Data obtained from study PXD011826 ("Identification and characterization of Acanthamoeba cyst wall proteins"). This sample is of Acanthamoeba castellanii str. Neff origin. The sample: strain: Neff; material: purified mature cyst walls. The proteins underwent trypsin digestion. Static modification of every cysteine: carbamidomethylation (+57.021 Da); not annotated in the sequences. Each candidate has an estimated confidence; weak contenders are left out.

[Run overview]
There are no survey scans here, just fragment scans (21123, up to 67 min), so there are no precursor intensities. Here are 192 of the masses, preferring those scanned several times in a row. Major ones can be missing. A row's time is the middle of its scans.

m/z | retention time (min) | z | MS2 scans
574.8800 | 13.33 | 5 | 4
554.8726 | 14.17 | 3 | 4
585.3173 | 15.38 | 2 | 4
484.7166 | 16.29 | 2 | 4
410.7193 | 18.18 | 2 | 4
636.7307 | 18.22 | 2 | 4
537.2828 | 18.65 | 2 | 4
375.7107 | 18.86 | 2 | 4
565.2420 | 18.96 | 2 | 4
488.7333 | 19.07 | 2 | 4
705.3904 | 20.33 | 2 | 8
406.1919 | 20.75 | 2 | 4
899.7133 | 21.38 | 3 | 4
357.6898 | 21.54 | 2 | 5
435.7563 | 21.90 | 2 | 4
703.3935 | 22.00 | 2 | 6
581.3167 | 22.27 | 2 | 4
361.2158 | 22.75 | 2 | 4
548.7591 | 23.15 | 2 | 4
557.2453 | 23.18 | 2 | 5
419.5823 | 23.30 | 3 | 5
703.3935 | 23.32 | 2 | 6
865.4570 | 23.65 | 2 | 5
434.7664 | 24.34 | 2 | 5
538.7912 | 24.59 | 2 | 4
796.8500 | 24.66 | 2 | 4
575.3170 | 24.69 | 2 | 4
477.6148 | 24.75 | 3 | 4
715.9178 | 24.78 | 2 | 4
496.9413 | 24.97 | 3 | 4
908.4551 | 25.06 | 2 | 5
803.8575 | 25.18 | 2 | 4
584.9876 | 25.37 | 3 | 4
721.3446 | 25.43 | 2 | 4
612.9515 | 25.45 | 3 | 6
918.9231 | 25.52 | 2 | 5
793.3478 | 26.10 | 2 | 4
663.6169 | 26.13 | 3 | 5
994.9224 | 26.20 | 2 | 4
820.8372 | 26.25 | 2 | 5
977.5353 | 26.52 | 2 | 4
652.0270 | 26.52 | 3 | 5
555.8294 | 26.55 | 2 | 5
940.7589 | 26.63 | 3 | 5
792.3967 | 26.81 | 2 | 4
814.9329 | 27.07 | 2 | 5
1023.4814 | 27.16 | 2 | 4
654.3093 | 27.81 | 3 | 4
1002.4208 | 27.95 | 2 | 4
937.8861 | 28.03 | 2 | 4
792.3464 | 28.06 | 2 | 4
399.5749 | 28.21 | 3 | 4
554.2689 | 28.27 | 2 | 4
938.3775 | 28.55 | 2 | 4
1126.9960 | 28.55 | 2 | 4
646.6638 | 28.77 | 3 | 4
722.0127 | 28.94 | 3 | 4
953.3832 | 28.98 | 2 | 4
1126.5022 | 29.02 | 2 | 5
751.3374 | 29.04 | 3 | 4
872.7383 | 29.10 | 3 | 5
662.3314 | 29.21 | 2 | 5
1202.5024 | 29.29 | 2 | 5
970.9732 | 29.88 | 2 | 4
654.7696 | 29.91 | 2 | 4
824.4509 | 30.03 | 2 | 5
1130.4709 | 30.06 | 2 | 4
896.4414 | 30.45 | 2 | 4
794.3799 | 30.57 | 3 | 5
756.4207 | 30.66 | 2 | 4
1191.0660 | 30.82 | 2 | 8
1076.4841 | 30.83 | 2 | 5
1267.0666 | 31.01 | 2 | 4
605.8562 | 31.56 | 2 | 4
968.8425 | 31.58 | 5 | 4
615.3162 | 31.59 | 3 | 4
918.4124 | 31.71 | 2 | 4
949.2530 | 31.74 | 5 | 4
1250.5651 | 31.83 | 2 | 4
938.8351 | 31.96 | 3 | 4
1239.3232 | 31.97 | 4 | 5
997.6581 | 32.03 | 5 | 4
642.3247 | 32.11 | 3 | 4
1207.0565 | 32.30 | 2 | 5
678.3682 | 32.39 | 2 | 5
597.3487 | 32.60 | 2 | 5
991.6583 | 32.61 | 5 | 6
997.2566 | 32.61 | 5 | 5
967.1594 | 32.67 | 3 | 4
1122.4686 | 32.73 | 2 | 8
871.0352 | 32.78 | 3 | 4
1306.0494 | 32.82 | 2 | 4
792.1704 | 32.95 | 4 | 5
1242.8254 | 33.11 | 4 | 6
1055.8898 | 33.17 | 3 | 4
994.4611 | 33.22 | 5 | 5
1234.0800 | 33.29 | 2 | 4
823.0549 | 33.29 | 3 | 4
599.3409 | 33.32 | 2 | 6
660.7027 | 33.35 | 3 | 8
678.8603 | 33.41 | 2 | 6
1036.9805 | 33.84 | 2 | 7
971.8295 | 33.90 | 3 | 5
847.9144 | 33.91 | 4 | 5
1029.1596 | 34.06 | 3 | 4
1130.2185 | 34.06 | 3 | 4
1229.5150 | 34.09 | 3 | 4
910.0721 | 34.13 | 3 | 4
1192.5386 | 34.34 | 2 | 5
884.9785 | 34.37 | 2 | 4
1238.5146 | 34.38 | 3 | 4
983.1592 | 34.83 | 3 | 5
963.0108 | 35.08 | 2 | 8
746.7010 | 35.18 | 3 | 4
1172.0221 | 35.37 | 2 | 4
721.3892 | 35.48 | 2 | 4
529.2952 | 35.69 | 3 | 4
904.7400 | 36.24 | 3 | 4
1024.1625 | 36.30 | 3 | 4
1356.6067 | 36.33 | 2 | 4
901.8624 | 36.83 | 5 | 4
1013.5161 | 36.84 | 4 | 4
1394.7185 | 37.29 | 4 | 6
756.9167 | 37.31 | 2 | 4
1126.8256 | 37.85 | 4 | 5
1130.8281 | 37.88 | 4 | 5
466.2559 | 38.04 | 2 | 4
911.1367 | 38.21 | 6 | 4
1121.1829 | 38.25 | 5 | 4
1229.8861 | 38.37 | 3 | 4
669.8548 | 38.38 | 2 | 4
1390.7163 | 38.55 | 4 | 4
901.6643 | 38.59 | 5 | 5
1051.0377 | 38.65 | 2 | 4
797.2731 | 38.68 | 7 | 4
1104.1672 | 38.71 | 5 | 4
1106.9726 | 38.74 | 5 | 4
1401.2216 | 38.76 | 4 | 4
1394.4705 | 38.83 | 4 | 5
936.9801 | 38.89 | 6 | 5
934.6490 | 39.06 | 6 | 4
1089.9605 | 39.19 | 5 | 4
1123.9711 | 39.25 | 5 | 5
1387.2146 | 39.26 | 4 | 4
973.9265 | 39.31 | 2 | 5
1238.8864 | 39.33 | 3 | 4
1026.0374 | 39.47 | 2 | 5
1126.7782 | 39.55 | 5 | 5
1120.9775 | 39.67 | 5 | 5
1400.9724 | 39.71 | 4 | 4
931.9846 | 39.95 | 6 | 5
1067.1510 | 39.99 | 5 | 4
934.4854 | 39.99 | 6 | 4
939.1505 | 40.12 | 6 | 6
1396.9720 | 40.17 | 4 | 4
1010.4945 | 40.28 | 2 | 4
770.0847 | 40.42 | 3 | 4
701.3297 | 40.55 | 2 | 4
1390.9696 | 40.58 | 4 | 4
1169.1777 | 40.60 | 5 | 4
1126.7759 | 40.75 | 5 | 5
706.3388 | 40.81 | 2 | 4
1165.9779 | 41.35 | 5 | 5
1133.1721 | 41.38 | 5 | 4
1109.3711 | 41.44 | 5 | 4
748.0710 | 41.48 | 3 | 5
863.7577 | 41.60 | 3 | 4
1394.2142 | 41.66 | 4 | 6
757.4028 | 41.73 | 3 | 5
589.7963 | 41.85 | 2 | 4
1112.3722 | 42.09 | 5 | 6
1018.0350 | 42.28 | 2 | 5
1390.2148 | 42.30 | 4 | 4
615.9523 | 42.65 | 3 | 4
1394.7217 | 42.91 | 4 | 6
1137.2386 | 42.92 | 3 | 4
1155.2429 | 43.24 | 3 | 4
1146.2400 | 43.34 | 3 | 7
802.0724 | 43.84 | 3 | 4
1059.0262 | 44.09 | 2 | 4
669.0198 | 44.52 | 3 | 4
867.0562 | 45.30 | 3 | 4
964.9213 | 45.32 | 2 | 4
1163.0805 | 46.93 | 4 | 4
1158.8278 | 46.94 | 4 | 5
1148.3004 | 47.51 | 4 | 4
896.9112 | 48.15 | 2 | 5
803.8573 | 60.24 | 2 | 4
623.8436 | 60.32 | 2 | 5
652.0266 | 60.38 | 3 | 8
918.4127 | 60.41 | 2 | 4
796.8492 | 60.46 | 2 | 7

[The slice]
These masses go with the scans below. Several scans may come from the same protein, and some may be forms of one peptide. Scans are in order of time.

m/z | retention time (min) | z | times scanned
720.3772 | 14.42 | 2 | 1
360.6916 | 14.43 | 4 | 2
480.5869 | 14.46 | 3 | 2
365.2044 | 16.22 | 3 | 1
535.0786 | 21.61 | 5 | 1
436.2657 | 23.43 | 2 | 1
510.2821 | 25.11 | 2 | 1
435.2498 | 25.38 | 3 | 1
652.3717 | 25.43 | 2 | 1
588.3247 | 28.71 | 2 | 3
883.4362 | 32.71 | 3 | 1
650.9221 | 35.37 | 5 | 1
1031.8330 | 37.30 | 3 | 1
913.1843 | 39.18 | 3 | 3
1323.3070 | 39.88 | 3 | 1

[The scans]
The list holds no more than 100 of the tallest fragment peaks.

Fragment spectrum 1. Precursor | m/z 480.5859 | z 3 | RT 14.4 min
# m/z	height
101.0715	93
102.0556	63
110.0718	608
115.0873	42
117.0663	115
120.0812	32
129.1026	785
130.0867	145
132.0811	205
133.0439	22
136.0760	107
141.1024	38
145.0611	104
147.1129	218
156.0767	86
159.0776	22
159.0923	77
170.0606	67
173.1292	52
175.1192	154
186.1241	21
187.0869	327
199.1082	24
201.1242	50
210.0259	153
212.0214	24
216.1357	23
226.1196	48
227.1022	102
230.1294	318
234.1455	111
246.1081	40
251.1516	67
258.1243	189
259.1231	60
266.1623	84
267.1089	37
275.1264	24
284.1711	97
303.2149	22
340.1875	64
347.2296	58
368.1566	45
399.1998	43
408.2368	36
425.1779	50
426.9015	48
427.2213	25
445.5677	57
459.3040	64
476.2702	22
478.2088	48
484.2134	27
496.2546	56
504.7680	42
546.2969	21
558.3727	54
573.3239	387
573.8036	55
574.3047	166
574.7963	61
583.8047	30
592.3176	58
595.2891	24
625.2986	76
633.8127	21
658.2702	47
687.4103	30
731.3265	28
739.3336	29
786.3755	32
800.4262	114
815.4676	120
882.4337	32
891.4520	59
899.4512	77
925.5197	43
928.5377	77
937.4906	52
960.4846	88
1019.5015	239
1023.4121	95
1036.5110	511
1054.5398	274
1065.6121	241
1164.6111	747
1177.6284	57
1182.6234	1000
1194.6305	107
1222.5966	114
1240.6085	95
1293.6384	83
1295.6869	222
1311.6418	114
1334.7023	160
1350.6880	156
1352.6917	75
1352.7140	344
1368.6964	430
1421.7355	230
Peptide call: SGTEHINKPEISK (secure)
Source protein: Uncharacterized protein (ACA1_069950, L8HDY9)
Labelled peaks:
m/z 102.0556: E immonium
m/z 110.0718: H immonium
m/z 117.0663: a2
m/z 129.1026: y1-H2O
m/z 130.0867: y1-NH3
m/z 145.0611: b2
m/z 147.1129: y1
m/z 216.1357: y2-H2O
m/z 230.1294: y4-NH3++
m/z 234.1455: y2
m/z 246.1081: b3
m/z 340.1875: internal PEI
m/z 347.2296: y3
m/z 368.1566: internal TEH
m/z 408.2368: y7++
m/z 425.1779: internal GTEH
m/z 427.2213: internal PEIS
m/z 476.2702: y4
m/z 573.3239: y5
m/z 595.2891: b11-NH3++
m/z 625.2986: b6
m/z 739.3336: b7
m/z 815.4676: y7
m/z 928.5377: y8
m/z 1065.6121: y9
m/z 1177.6284: y10-NH3
m/z 1194.6305: y10
m/z 1293.6384: b12
m/z 1295.6869: y11
m/z 1334.7023: y12-H2O
m/z 1352.7140: y12

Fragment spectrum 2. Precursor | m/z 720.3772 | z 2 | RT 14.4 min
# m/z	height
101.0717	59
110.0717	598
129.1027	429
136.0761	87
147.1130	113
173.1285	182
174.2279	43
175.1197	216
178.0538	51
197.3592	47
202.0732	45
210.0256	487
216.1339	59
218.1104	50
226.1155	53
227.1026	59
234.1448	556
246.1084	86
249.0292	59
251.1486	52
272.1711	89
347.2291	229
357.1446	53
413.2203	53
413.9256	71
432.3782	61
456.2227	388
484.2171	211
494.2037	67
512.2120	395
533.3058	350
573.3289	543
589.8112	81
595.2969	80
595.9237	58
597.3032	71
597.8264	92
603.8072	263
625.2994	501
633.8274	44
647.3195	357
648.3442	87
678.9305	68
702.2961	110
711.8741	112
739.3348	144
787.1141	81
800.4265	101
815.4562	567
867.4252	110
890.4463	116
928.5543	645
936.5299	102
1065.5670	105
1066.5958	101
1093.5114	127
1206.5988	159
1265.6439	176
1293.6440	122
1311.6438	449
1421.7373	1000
Same neutral mass as scan 1, in a different charge state and at about the same time. Recurring here: that scan's b7, b12, y1, y2, y3, y5, y7 and y8.
Peptide call: SGTEHINKPEISK (secure)
Source protein: Uncharacterized protein (ACA1_069950, L8HDY9)
Labelled peaks:
m/z 110.0717: H immonium
m/z 129.1027: y1-H2O
m/z 147.1130: y1
m/z 216.1339: y2-H2O
m/z 218.1104: a3
m/z 227.1026: internal PE
m/z 234.1448: y2
m/z 246.1084: b3
m/z 251.1486: internal HI
m/z 347.2291: y3
m/z 357.1446: b4-H2O
m/z 484.2171: a5
m/z 494.2037: b5-H2O
m/z 512.2120: b5
m/z 533.3058: y9++
m/z 573.3289: y5
m/z 595.2969: b11-NH3++
m/z 597.3032: a6
m/z 597.8264: y10++
m/z 603.8072: b11++
m/z 625.2994: b6
m/z 647.3195: b12++
m/z 648.3442: y11++
m/z 711.8741: prec-NH3++
m/z 739.3348: b7
m/z 815.4562: y7
m/z 867.4252: b8
m/z 928.5543: y8
m/z 1093.5114: b10
m/z 1206.5988: b11
m/z 1265.6439: a12
m/z 1293.6440: b12

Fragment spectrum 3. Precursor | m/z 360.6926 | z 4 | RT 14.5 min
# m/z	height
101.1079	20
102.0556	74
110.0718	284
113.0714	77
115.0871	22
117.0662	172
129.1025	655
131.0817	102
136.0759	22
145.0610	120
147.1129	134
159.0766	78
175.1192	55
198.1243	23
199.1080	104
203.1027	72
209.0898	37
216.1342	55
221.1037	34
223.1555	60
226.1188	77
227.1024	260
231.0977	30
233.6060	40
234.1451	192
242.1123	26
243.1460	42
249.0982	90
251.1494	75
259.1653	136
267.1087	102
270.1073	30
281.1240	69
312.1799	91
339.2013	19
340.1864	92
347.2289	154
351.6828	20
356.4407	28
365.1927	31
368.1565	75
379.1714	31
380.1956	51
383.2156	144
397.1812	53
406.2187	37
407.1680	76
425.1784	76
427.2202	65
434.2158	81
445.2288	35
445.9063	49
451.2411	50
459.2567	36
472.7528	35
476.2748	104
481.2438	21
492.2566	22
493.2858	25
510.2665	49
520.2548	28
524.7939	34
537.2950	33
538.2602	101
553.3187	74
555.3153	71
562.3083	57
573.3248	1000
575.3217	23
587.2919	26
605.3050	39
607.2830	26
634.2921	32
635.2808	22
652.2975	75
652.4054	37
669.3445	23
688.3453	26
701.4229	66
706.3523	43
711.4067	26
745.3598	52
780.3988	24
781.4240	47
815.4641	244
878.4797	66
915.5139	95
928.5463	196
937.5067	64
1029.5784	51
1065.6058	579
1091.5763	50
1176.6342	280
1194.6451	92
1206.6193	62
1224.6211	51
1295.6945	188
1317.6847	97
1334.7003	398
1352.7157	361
The same neutral mass as scan 2, in a different charge state and at about the same time. Recurring here: that scan's b11, y1, y2, y3, y5, y7 and y8.
Peptide call: SGTEHINKPEISK (secure)
Source protein: Uncharacterized protein (ACA1_069950, L8HDY9)
Labelled peaks:
m/z 101.1079: K immonium
m/z 102.0556: E immonium
m/z 110.0718: H immonium
m/z 117.0662: a2
m/z 129.1025: y1-H2O
m/z 131.0817: internal GT-CO
m/z 145.0610: b2
m/z 147.1129: y1
m/z 159.0766: internal GT
m/z 199.1080: internal PE-CO
m/z 203.1027: internal TE-CO
m/z 216.1342: y2-H2O
m/z 223.1555: internal HI-CO
m/z 227.1024: internal PE
m/z 231.0977: internal TE
m/z 234.1451: y2
m/z 243.1460: internal NK
m/z 249.0982: internal EH-H2O
m/z 251.1494: internal HI
m/z 267.1087: internal EH
m/z 340.1864: internal PEI
m/z 347.2289: y3
m/z 356.4407: prec-NH3++++
m/z 365.1927: internal HIN
m/z 368.1565: internal TEH
m/z 380.1956: internal EHI
m/z 425.1784: internal GTEH
m/z 427.2202: internal PEIS
m/z 434.2158: b8++
m/z 476.2748: y4
m/z 481.2438: internal TEHI
m/z 493.2858: internal HINK
m/z 524.7939: y9-NH3++
m/z 538.2602: b10-H2O++
m/z 555.3153: y5-H2O
m/z 573.3248: y5
m/z 607.2830: b6-H2O
m/z 701.4229: y6
m/z 815.4641: y7
m/z 928.5463: y8
m/z 1065.6058: y9
m/z 1176.6342: y10-H2O
m/z 1194.6451: y10
m/z 1206.6193: b11
m/z 1295.6945: y11
m/z 1334.7003: y12-H2O
m/z 1352.7157: y12

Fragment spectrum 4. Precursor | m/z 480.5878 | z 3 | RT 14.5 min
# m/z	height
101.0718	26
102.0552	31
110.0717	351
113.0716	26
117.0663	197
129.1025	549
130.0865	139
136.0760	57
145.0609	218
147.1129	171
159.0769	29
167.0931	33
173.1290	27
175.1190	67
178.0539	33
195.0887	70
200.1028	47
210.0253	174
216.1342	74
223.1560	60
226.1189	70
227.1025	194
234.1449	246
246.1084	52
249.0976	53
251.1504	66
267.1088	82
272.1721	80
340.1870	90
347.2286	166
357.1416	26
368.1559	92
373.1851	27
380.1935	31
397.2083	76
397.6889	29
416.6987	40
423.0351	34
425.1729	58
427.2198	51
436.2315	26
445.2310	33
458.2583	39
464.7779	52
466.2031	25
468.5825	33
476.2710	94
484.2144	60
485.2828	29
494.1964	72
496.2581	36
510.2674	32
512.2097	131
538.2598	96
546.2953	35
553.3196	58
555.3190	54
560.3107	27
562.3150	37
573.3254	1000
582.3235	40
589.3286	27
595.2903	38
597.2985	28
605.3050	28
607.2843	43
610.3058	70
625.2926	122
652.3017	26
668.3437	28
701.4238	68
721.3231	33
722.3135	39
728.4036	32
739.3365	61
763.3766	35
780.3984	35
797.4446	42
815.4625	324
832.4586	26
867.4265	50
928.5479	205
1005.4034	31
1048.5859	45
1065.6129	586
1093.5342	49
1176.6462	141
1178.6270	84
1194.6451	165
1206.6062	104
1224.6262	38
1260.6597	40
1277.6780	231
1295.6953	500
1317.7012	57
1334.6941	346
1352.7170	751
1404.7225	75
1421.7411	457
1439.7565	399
Same neutral mass as scan 3, at another charge and at about the same time. Recurring here: scan 3's y5, y6, y7, y8, y9, y10, y11 and y12.
Peptide call: SGTEHINKPEISK (secure)
Source protein: Uncharacterized protein (ACA1_069950, L8HDY9)
Labelled peaks:
m/z 102.0552: E immonium
m/z 110.0717: H immonium
m/z 117.0663: a2
m/z 129.1025: y1-H2O
m/z 130.0865: y1-NH3
m/z 145.0609: b2
m/z 147.1129: y1
m/z 159.0769: internal GT
m/z 216.1342: y2-H2O
m/z 223.1560: internal HI-CO
m/z 227.1025: internal PE
m/z 234.1449: y2
m/z 246.1084: b3
m/z 249.0976: internal EH-H2O
m/z 251.1504: internal HI
m/z 267.1088: internal EH
m/z 340.1870: internal PEI
m/z 347.2286: y3
m/z 357.1416: b4-H2O
m/z 368.1559: internal TEH
m/z 380.1935: internal EHI
m/z 427.2198: internal PEIS
m/z 458.2583: y4-H2O
m/z 464.7779: y8++
m/z 476.2710: y4
m/z 484.2144: a5
m/z 494.1964: b5-H2O
m/z 512.2097: b5
m/z 538.2598: b10-H2O++
m/z 555.3190: y5-H2O
m/z 573.3254: y5
m/z 595.2903: b11-NH3++
m/z 597.2985: a6
m/z 607.2843: b6-H2O
m/z 625.2926: b6
m/z 668.3437: y12-NH3++
m/z 701.4238: y6
m/z 721.3231: b7-H2O
m/z 722.3135: b7-NH3
m/z 739.3365: b7
m/z 797.4446: y7-H2O
m/z 815.4625: y7
m/z 867.4265: b8
m/z 928.5479: y8
m/z 1048.5859: y9-NH3
m/z 1065.6129: y9
m/z 1093.5342: b10
m/z 1176.6462: y10-H2O
m/z 1194.6451: y10
m/z 1206.6062: b11
m/z 1277.6780: y11-H2O
m/z 1295.6953: y11
m/z 1352.7170: y12
m/z 1439.7565: prec

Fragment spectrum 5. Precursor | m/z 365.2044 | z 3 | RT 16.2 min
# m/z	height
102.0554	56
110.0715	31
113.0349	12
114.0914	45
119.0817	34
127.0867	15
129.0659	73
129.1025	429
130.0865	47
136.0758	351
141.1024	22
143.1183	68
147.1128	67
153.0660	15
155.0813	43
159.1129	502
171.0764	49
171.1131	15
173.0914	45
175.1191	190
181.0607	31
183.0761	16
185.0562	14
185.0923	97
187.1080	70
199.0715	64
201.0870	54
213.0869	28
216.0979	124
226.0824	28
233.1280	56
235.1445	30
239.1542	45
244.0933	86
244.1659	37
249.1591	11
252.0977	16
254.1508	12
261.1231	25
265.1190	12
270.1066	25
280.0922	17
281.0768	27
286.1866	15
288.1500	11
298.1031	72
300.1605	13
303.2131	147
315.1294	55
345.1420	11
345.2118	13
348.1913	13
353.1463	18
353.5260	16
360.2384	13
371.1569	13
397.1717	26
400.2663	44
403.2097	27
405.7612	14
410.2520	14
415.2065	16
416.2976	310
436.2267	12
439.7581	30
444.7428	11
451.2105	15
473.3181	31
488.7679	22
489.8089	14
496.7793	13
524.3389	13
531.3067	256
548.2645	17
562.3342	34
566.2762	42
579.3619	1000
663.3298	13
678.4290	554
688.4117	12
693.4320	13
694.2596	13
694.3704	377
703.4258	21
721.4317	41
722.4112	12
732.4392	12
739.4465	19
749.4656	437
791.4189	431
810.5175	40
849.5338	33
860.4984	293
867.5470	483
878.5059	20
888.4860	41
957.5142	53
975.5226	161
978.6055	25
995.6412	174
Peptide call: TNEAVYLKR (secure)
Source protein: Arp2/3 complex 34 kDa subunit (ACA1_066000, L8GWZ2)
Labelled peaks:
m/z 102.0554: E immonium
m/z 136.0758: Y immonium
m/z 143.1183: internal AV-CO
m/z 171.1131: internal AV
m/z 173.0914: internal EA-CO
m/z 175.1191: y1
m/z 183.0761: internal EA-H2O
m/z 199.0715: b2-NH3
m/z 201.0870: internal EA
m/z 216.0979: b2
m/z 226.0824: internal NE-H2O
m/z 244.0933: internal NE
m/z 286.1866: y2-NH3
m/z 303.2131: y2
m/z 315.1294: internal NEA
m/z 345.1420: b3
m/z 416.2976: y3
m/z 439.7581: y7++
m/z 496.7793: y8++
m/z 562.3342: y4-NH3
m/z 579.3619: y4
m/z 678.4290: y5
m/z 732.4392: y6-NH3
m/z 749.4656: y6
m/z 860.4984: y7-H2O
m/z 878.5059: y7
m/z 975.5226: y8-NH3

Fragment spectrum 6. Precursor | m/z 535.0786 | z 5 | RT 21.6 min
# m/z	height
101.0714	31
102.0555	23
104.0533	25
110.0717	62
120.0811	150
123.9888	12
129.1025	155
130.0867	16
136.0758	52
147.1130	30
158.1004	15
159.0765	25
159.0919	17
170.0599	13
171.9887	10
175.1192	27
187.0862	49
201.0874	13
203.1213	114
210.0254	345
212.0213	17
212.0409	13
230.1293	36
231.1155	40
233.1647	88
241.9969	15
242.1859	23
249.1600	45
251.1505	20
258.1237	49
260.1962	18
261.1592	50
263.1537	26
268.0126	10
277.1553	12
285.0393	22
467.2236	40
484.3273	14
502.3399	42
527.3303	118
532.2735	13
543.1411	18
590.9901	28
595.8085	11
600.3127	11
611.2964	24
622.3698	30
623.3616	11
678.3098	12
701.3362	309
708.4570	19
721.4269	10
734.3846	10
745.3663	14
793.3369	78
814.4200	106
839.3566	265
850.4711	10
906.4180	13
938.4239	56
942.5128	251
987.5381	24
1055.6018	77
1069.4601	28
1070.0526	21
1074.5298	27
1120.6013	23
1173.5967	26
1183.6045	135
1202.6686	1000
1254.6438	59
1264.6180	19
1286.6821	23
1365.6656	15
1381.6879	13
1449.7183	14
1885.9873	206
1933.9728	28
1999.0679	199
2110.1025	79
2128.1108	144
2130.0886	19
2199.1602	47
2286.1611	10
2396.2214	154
Peptide call: AWQSAEIDADRAEKLHEVPQHLK (secure)
Source protein: Uncharacterized protein (ACA1_069950, L8HDY9)
Labelled peaks:
m/z 101.0714: Q immonium
m/z 102.0555: E immonium
m/z 110.0717: H immonium
m/z 129.1025: y1-H2O
m/z 130.0867: y1-NH3
m/z 147.1130: y1
m/z 159.0919: W immonium
m/z 230.1293: a2
m/z 242.1859: y2-H2O
m/z 258.1237: b2
m/z 260.1962: y2
m/z 590.9901: y15+++
m/z 622.3698: y5
m/z 721.4269: y6
m/z 850.4711: y7
m/z 987.5381: y8
m/z 1069.4601: b10-H2O
m/z 1885.9873: y16
m/z 1999.0679: y17
m/z 2110.1025: y18-H2O
m/z 2128.1108: y18
m/z 2199.1602: y19
m/z 2286.1611: y20
m/z 2396.2214: y21-H2O

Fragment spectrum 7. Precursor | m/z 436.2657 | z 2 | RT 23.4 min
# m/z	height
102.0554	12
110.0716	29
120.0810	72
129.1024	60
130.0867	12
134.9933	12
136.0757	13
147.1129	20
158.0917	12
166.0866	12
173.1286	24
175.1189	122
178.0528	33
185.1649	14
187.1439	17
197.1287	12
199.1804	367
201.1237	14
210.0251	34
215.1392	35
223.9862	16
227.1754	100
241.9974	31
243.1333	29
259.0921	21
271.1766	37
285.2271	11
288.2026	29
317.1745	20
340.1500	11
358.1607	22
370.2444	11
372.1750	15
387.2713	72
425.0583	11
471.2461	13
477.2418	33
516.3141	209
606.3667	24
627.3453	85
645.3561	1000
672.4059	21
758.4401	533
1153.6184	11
Peptide call: ILEEVIR (secure)
Source protein: Arp2/3 complex 34 kDa subunit (ACA1_066000, L8GWZ2)
Labelled peaks:
m/z 102.0554: E immonium
m/z 158.0917: y1-NH3
m/z 175.1189: y1
m/z 199.1804: a2
m/z 215.1392: internal LE-CO
m/z 227.1754: b2
m/z 243.1333: internal LE
m/z 259.0921: internal EE
m/z 271.1766: y2-NH3
m/z 288.2026: y2
m/z 340.1500: internal EEV-H2O
m/z 358.1607: internal EEV
m/z 370.2444: y3-NH3
m/z 372.1750: internal LEE
m/z 387.2713: y3
m/z 471.2461: internal LEEV
m/z 516.3141: y4
m/z 627.3453: y5-H2O
m/z 645.3561: y5
m/z 758.4401: y6

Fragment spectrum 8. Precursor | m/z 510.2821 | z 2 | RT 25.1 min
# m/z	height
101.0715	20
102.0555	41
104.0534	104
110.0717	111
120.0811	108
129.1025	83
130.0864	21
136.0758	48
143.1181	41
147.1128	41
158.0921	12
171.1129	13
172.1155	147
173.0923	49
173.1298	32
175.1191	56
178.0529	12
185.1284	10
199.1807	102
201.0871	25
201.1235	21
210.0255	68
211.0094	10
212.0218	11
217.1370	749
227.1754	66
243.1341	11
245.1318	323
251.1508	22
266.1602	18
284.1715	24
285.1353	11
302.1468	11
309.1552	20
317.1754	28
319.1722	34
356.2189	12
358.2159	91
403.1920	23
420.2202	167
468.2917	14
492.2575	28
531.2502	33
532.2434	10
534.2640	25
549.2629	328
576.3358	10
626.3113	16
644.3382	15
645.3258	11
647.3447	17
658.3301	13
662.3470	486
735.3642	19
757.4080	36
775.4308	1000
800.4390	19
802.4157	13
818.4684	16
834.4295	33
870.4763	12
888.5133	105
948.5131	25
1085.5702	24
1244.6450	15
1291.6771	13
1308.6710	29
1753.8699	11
Peptide call: MILLETGSR (secure)
Source protein: Arp2/3 complex 34 kDa subunit (ACA1_066000, L8GWZ2)
Labelled peaks:
m/z 102.0555: E immonium
m/z 104.0534: M immonium
m/z 158.0921: y1-NH3
m/z 175.1191: y1
m/z 199.1807: internal IL-CO
m/z 217.1370: a2
m/z 227.1754: internal IL
m/z 243.1341: internal LE
m/z 245.1318: b2
m/z 302.1468: y3-NH3
m/z 319.1722: y3
m/z 356.2189: internal LLE
m/z 358.2159: b3
m/z 403.1920: y4-NH3
m/z 420.2202: y4
m/z 531.2502: y5-H2O
m/z 549.2629: y5
m/z 644.3382: y6-H2O
m/z 645.3258: y6-NH3
m/z 662.3470: y6
m/z 775.4308: y7
m/z 888.5133: y8

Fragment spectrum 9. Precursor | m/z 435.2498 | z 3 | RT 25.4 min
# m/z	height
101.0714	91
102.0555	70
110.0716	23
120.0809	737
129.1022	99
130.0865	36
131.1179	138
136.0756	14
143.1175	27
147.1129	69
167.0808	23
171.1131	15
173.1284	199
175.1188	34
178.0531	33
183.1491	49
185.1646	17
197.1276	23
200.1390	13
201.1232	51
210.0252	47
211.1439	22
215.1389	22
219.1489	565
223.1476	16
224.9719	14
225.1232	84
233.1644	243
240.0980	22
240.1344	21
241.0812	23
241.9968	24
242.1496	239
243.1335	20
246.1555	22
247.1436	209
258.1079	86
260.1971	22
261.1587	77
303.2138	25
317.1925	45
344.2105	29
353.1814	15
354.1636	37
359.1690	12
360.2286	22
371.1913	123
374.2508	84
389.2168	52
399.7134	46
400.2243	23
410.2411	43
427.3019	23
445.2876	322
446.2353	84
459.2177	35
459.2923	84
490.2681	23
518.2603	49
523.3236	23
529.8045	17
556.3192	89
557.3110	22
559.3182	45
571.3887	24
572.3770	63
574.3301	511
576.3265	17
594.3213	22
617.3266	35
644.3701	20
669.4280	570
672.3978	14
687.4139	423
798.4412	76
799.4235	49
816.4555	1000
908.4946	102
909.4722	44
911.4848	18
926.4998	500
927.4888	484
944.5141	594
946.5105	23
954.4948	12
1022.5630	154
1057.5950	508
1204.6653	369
Peptide call: VFLQELEAARK (secure)
Source protein: Arp2/3 complex 34 kDa subunit (ACA1_066000, L8GWZ2)
Labelled peaks:
m/z 101.0714: Q immonium
m/z 102.0555: E immonium
m/z 120.0809: F immonium
m/z 129.1022: y1-H2O
m/z 130.0865: y1-NH3
m/z 147.1129: y1
m/z 215.1389: internal EL-CO
m/z 219.1489: a2
m/z 223.1476: y4++
m/z 225.1232: internal EL-H2O
m/z 233.1644: internal FL-CO
m/z 240.0980: internal QE-H2O
m/z 242.1496: internal LQ
m/z 243.1335: internal EL
m/z 247.1436: b2
m/z 258.1079: internal QE
m/z 261.1587: internal FL
m/z 303.2138: y2
m/z 344.2105: y6++
m/z 353.1814: internal LQE-H2O
m/z 360.2286: b3
m/z 371.1913: internal LQE
m/z 374.2508: y3
m/z 389.2168: internal FLQ
m/z 445.2876: y4
m/z 518.2603: internal FLQE
m/z 556.3192: y5-H2O
m/z 574.3301: y5
m/z 594.3213: y10-NH3++
m/z 617.3266: b5
m/z 687.4139: y6
m/z 798.4412: y7-H2O
m/z 799.4235: y7-NH3
m/z 816.4555: y7
m/z 926.4998: y8-H2O
m/z 927.4888: y8-NH3
m/z 944.5141: y8
m/z 1057.5950: y9
m/z 1204.6653: y10

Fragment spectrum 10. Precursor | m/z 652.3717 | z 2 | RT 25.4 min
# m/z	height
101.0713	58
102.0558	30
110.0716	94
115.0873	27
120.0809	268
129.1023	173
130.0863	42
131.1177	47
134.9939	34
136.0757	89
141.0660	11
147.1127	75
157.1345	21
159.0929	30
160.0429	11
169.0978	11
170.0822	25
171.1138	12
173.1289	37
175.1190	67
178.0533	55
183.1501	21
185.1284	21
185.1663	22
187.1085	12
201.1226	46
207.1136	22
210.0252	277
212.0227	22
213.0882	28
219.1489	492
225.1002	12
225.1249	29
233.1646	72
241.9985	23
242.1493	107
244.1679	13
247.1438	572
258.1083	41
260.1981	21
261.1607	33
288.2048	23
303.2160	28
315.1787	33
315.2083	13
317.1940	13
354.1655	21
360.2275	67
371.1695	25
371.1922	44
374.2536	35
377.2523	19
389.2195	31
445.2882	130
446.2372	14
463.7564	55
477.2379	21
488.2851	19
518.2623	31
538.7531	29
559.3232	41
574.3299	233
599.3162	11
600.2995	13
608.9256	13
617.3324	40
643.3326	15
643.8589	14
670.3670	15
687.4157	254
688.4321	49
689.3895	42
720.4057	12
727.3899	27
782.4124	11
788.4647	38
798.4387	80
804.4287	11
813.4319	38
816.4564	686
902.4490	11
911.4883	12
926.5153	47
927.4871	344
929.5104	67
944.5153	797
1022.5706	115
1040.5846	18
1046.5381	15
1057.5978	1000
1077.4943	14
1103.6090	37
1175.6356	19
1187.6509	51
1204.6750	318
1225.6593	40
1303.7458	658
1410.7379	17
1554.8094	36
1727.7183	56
Same neutral mass as scan 9, at another charge and at about the same time. Shared peaks include that scan's y3, y4, y5, y6, y7, y8, y9 and y10.
Peptide call: VFLQELEAARK (secure)
Source protein: Arp2/3 complex 34 kDa subunit (ACA1_066000, L8GWZ2)
Labelled peaks:
m/z 101.0713: Q immonium
m/z 102.0558: E immonium
m/z 120.0809: F immonium
m/z 129.1023: y1-H2O
m/z 130.0863: y1-NH3
m/z 147.1127: y1
m/z 219.1489: a2
m/z 233.1646: internal FL-CO
m/z 242.1493: internal LQ
m/z 247.1438: b2
m/z 258.1083: internal QE
m/z 261.1607: internal FL
m/z 303.2160: y2
m/z 360.2275: b3
m/z 371.1922: internal LQE
m/z 374.2536: y3
m/z 389.2195: internal FLQ
m/z 445.2882: y4
m/z 463.7564: y8-H2O++
m/z 488.2851: b4
m/z 518.2623: internal FLQE
m/z 574.3299: y5
m/z 599.3162: b5-H2O
m/z 600.2995: b5-NH3
m/z 617.3324: b5
m/z 643.8589: prec-NH3++
m/z 687.4157: y6
m/z 798.4387: y7-H2O
m/z 816.4564: y7
m/z 927.4871: y8-NH3
m/z 944.5153: y8
m/z 1057.5978: y9
m/z 1187.6509: y10-NH3
m/z 1204.6750: y10

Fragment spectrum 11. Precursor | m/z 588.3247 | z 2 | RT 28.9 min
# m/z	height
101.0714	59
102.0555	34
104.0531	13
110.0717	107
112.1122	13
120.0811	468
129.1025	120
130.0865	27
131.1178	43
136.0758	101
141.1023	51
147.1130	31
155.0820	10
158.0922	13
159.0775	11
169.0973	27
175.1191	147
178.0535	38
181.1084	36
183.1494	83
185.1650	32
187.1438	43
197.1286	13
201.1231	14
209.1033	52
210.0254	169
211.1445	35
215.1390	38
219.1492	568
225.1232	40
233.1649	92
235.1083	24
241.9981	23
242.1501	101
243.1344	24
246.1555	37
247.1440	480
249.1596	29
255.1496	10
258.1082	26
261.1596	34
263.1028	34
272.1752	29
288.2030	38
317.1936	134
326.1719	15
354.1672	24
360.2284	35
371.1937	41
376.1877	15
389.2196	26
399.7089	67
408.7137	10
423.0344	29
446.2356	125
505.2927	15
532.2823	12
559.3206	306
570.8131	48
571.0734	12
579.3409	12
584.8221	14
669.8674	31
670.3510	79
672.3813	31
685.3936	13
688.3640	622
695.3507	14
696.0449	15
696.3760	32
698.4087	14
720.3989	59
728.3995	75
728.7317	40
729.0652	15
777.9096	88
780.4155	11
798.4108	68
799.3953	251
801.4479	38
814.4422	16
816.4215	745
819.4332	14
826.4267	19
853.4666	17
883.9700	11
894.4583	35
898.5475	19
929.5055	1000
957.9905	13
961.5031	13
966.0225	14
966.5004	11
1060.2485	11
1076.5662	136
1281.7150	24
Relative to scan 9, the neutral mass is about 128.09 Da lighter. The peaks in common include that scan's b2 and b3. Moved by the same mass: scan 9's y2 to 175.1191 (y1 here), y3 to 246.1555 (y2 here), y4 to 317.1936 (y3 here), y5 to 446.2356 (y4 here), y6 to 559.3206 (y5 here).
Peptide call: VFLQELEAAR (secure)
Source protein: Arp2/3 complex 34 kDa subunit (ACA1_066000, L8GWZ2)
Labelled peaks:
m/z 101.0714: Q immonium
m/z 102.0555: E immonium
m/z 120.0811: F immonium
m/z 158.0922: y1-NH3
m/z 175.1191: y1
m/z 215.1390: internal EL-CO
m/z 219.1492: a2
m/z 225.1232: internal EL-H2O
m/z 233.1649: internal FL-CO
m/z 242.1501: internal LQ
m/z 243.1344: internal EL
m/z 246.1555: y2
m/z 247.1440: b2
m/z 258.1082: internal QE
m/z 261.1596: internal FL
m/z 317.1936: y3
m/z 360.2284: b3
m/z 371.1937: internal LQE
m/z 389.2196: internal FLQ
m/z 399.7089: y7-H2O++
m/z 408.7137: y7++
m/z 446.2356: y4
m/z 559.3206: y5
m/z 670.3510: y6-H2O
m/z 688.3640: y6
m/z 798.4108: y7-H2O
m/z 799.3953: y7-NH3
m/z 816.4215: y7
m/z 929.5055: y8
m/z 1076.5662: y9

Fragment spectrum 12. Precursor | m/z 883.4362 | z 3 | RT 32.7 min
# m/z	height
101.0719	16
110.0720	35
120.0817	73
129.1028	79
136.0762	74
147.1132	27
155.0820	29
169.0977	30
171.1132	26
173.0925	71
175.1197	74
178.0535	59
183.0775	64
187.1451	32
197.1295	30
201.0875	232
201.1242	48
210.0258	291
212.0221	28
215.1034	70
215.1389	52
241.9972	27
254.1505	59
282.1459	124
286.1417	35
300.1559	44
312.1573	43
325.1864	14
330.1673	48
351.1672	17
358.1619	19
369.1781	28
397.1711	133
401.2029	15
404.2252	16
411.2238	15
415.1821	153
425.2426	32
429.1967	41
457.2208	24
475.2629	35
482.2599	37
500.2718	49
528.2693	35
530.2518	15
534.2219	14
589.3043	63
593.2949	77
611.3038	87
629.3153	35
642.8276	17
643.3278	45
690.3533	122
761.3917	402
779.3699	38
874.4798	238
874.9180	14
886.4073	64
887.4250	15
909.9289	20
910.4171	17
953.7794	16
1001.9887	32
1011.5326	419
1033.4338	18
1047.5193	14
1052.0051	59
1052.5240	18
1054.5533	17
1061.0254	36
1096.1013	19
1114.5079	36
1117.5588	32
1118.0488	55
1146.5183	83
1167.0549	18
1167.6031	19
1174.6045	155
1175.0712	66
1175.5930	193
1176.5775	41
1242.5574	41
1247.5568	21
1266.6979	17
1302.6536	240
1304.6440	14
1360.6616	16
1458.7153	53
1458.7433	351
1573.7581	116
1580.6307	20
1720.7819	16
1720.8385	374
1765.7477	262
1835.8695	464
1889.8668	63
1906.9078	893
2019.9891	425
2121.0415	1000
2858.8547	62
Peptide call: EAVDITLADFDGVQYHIATNATQR (secure)
Source protein: Arp2/3 complex 34 kDa subunit (ACA1_066000, L8GWZ2)
Labelled peaks:
m/z 101.0719: Q immonium
m/z 110.0720: H immonium
m/z 120.0817: F immonium
m/z 136.0762: Y immonium
m/z 171.1132: internal AV
m/z 173.0925: a2
m/z 175.1197: y1
m/z 183.0775: b2-H2O
m/z 187.1451: internal IT-CO
m/z 197.1295: internal IT-H2O
m/z 201.0875: b2
m/z 215.1034: internal VD
m/z 215.1389: internal IT
m/z 282.1459: b3-H2O
m/z 286.1417: internal AVD
m/z 300.1559: b3
m/z 312.1573: internal DIT-H2O
m/z 330.1673: internal DIT
m/z 397.1711: b4-H2O
m/z 401.2029: internal TLAD
m/z 404.2252: y3
m/z 415.1821: b4
m/z 475.2629: y4
m/z 500.2718: a5
m/z 528.2693: b5
m/z 589.3043: y5
m/z 611.3038: b6-H2O
m/z 629.3153: b6
m/z 642.8276: y11-H2O++
m/z 690.3533: y6
m/z 761.3917: y7
m/z 874.4798: y8
m/z 909.9289: y16-NH3++
m/z 1001.9887: y18-NH3++
m/z 1011.5326: y9
m/z 1052.0051: y19-H2O++
m/z 1061.0254: y19++
m/z 1117.5588: y20++
m/z 1174.6045: y10
m/z 1175.0712: y21++
m/z 1302.6536: y11
m/z 1458.7433: y13
m/z 1573.7581: y14
m/z 1720.8385: y15
m/z 1835.8695: y16
m/z 1889.8668: y17-NH3
m/z 1906.9078: y17
m/z 2019.9891: y18
m/z 2121.0415: y19

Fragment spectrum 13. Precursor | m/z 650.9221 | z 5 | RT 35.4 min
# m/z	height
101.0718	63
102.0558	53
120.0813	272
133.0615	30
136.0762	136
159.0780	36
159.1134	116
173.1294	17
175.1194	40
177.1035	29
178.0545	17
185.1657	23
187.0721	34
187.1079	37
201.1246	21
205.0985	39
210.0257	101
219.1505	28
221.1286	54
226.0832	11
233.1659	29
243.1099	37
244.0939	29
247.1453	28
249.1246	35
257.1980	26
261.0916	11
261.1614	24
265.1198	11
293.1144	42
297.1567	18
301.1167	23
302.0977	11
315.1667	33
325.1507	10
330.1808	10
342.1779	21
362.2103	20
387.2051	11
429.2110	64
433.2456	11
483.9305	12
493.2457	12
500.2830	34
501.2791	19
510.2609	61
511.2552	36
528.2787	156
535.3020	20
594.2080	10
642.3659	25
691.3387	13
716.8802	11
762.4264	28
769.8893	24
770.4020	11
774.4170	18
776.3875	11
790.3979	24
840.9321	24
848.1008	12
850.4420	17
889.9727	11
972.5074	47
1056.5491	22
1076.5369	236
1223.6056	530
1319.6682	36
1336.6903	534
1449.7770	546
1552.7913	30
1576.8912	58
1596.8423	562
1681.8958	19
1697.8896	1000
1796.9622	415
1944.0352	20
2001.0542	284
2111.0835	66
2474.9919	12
Peptide call: SVQNVYEGEDQGFVTFLLFGPHTHESRR with an M+1 precursor (secure)
Source protein: Arp2/3 complex 34 kDa subunit (ACA1_066000, L8GWZ2)
Labelled peaks:
m/z 101.0718: Q immonium
m/z 102.0558: E immonium
m/z 120.0813: F immonium
m/z 136.0762: Y immonium
m/z 159.0780: internal EG-CO
m/z 159.1134: a2
m/z 173.1294: internal VT-CO
m/z 175.1194: y1
m/z 177.1035: internal GF-CO
m/z 187.0721: internal EG
m/z 187.1079: b2
m/z 201.1246: internal VT
m/z 205.0985: internal GF
m/z 219.1505: internal FV-CO
m/z 221.1286: internal TF-CO
m/z 233.1659: internal FL-CO
m/z 243.1099: internal QN
m/z 244.0939: internal DQ
m/z 247.1453: internal FV
m/z 249.1246: internal TF
m/z 261.1614: internal FL
m/z 265.1198: internal YE-CO
m/z 293.1144: internal YE
m/z 297.1567: b3-H2O
m/z 301.1167: internal DQG
m/z 302.0977: internal GED
m/z 315.1667: b3
m/z 342.1779: internal VQN
m/z 362.2103: internal TFL
m/z 429.2110: b4
m/z 483.9305: y12+++
m/z 500.2830: a5
m/z 510.2609: y8++
m/z 511.2552: b5-NH3
m/z 528.2787: b5
m/z 691.3387: b6
m/z 716.8802: y12-NH3++
m/z 840.9321: y14-NH3++
m/z 889.9727: y15-H2O++
m/z 1056.5491: y18-NH3++
m/z 1076.5369: y9
m/z 1223.6056: y10
m/z 1319.6682: y11-NH3
m/z 1336.6903: y11
m/z 1449.7770: y12
m/z 1596.8423: y13
m/z 1697.8896: y14
m/z 1796.9622: y15
m/z 1944.0352: y16
m/z 2001.0542: y17
m/z 2111.0835: y18-H2O

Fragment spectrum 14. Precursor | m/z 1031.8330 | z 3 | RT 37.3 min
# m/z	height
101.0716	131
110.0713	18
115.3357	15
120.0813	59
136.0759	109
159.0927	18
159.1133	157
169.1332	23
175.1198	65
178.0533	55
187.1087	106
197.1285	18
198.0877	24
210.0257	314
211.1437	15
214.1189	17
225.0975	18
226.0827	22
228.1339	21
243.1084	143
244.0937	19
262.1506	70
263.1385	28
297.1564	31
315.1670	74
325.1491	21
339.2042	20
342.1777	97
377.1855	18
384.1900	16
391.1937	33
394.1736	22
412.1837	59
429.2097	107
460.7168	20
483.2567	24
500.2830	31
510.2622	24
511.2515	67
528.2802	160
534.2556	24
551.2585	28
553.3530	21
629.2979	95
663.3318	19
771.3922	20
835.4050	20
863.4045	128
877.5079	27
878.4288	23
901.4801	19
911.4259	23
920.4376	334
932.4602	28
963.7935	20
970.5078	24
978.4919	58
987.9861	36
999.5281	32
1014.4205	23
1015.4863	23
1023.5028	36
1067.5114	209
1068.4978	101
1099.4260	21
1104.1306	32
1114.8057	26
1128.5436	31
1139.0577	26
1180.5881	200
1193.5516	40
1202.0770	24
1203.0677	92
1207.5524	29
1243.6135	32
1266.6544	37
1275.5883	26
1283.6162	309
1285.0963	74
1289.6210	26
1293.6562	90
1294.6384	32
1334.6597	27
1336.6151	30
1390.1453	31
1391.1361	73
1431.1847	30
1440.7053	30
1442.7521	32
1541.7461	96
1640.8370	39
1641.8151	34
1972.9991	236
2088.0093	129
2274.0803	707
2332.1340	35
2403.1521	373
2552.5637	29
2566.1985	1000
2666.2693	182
Peptide call: SVQNVYEGEDQGFVTFLLFGPHTHESR (secure)
Source protein: Arp2/3 complex 34 kDa subunit (ACA1_066000, L8GWZ2)
Labelled peaks:
m/z 101.0716: Q immonium
m/z 110.0713: H immonium
m/z 120.0813: F immonium
m/z 136.0759: Y immonium
m/z 159.1133: a2
m/z 175.1198: y1
m/z 187.1087: b2
m/z 214.1189: internal NV
m/z 228.1339: internal VQ
m/z 243.1084: internal QN
m/z 244.0937: internal DQ
m/z 262.1506: y2
m/z 263.1385: internal VY
m/z 297.1564: b3-H2O
m/z 315.1670: b3
m/z 342.1777: internal VQN
m/z 391.1937: y3
m/z 412.1837: b4-NH3
m/z 429.2097: b4
m/z 460.7168: y8++
m/z 500.2830: a5
m/z 510.2622: b5-H2O
m/z 511.2515: b5-NH3
m/z 528.2802: b5
m/z 534.2556: y9++
m/z 629.2979: y5
m/z 771.3922: y13++
m/z 863.4045: y7
m/z 920.4376: y8
m/z 978.4919: y17-NH3++
m/z 1067.5114: y9
m/z 1128.5436: y20-H2O++
m/z 1180.5881: y10
m/z 1193.5516: y21-NH3++
m/z 1202.0770: y21++
m/z 1283.6162: b23++
m/z 1293.6562: y11
m/z 1390.1453: y24++
m/z 1640.8370: y14
m/z 1972.9991: y17
m/z 2088.0093: y18
m/z 2274.0803: y20
m/z 2403.1521: y21
m/z 2566.1985: b23

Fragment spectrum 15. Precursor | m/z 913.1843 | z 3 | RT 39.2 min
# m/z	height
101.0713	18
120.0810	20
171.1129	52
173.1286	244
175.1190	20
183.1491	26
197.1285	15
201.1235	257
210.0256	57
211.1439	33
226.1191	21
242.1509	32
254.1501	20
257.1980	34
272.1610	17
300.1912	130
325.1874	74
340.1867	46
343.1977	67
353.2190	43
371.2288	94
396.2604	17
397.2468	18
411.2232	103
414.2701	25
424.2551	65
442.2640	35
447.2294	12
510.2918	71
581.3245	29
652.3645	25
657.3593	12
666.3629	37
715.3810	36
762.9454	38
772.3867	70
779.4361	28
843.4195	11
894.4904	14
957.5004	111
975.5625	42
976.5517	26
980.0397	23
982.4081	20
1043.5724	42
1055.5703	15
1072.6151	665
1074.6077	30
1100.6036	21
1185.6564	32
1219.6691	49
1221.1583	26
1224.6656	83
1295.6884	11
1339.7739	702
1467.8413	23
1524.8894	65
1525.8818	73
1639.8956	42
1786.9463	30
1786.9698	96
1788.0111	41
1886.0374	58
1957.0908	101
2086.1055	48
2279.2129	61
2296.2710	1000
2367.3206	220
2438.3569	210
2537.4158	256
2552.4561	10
Peptide call: TVVAAPLEAVFDGKPGLPPVITINYR (secure)
Source protein: Arp2/3 complex 34 kDa subunit (ACA1_066000, L8GWZ2)
Labelled peaks:
m/z 120.0810: F immonium
m/z 171.1129: internal VA
m/z 173.1286: a2
m/z 175.1190: y1
m/z 183.1491: internal PL-CO
m/z 197.1285: internal PV
m/z 201.1235: b2
m/z 211.1439: internal PL
m/z 242.1509: internal VAA
m/z 300.1912: b3
m/z 340.1867: internal PLE
m/z 353.2190: b4-H2O
m/z 371.2288: b4
m/z 396.2604: internal KPGL
m/z 411.2232: internal APLE
m/z 414.2701: a5
m/z 424.2551: b5-H2O
m/z 442.2640: b5
m/z 510.2918: internal PLEAV
m/z 657.3593: internal PLEAVF
m/z 666.3629: y5
m/z 762.9454: y14++
m/z 779.4361: y6
m/z 975.5625: y8
m/z 980.0397: b20++
m/z 1043.5724: y19++
m/z 1055.5703: y9-NH3
m/z 1072.6151: y9
m/z 1219.6691: y23++
m/z 1339.7739: y12
m/z 1467.8413: y13
m/z 1524.8894: y14
m/z 1525.8818: y14 iso1
m/z 1639.8956: y15
m/z 1786.9698: y16
m/z 1886.0374: y17
m/z 1957.0908: y18
m/z 2086.1055: y19
m/z 2279.2129: y21-NH3
m/z 2296.2710: y21
m/z 2367.3206: y22
m/z 2438.3569: y23
m/z 2537.4158: y24

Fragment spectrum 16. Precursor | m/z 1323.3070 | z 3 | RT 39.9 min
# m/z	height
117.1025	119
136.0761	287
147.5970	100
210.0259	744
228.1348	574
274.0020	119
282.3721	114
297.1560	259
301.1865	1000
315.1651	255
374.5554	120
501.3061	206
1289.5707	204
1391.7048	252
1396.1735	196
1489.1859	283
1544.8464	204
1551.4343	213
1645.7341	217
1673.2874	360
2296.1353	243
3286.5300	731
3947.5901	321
Peptide call: VQSFYGPLVTSAETGYDYTLQFDLDNLADKDSLPGK (uncertain)
Source protein: Arp2/3 complex 34 kDa subunit (ACA1_066000, L8GWZ2), if the peptide is right
Labelled peaks:
m/z 136.0761: Y immonium
m/z 228.1348: b2
m/z 297.1560: b3-H2O
m/z 301.1865: y3
m/z 315.1651: b3
m/z 501.3061: y5
m/z 1489.1859: y27++

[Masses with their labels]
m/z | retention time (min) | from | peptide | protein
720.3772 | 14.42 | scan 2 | SGTEHINKPEISK | Uncharacterized protein (L8HDY9)
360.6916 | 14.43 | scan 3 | SGTEHINKPEISK | Uncharacterized protein (L8HDY9)
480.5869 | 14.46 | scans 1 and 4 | SGTEHINKPEISK | Uncharacterized protein (L8HDY9)
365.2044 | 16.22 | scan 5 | TNEAVYLKR | Arp2/3 complex 34 kDa subunit (L8GWZ2)
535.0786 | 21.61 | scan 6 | AWQSAEIDADRAEKLHEVPQHLK | Uncharacterized protein (L8HDY9)
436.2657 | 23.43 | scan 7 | ILEEVIR | Arp2/3 complex 34 kDa subunit (L8GWZ2)
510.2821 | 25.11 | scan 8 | MILLETGSR | Arp2/3 complex 34 kDa subunit (L8GWZ2)
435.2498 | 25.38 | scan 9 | VFLQELEAARK | Arp2/3 complex 34 kDa subunit (L8GWZ2)
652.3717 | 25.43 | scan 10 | VFLQELEAARK | Arp2/3 complex 34 kDa subunit (L8GWZ2)
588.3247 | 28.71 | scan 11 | VFLQELEAAR | Arp2/3 complex 34 kDa subunit (L8GWZ2)
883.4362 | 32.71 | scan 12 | EAVDITLADFDGVQYHIATNATQR | Arp2/3 complex 34 kDa subunit (L8GWZ2)
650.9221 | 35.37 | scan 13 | SVQNVYEGEDQGFVTFLLFGPHTHESRR with an M+1 precursor | Arp2/3 complex 34 kDa subunit (L8GWZ2)
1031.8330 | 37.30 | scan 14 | SVQNVYEGEDQGFVTFLLFGPHTHESR | Arp2/3 complex 34 kDa subunit (L8GWZ2)
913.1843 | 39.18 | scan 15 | TVVAAPLEAVFDGKPGLPPVITINYR | Arp2/3 complex 34 kDa subunit (L8GWZ2)
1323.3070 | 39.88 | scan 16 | VQSFYGPLVTSAETGYDYTLQFDLDNLADKDSLPGK (uncertain) | Arp2/3 complex 34 kDa subunit (L8GWZ2), if the peptide is right

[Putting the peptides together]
- Scans 1, 2, 3, 4 and 6: 2 peptides of Uncharacterized protein (ACA1_069950, L8HDY9). These scans cover residues 11-46 of its 100 residues.
- Scans 5, 7, 8, 9, 10, 11, 12, 13, 14 and 15: 9 peptides of Arp2/3 complex 34 kDa subunit (ACA1_066000, L8GWZ2). These scans cover residues 1-16, 25-48, 114-148, 172-182 and 203-230 of its 293 residues. Scan 16 may belong here too.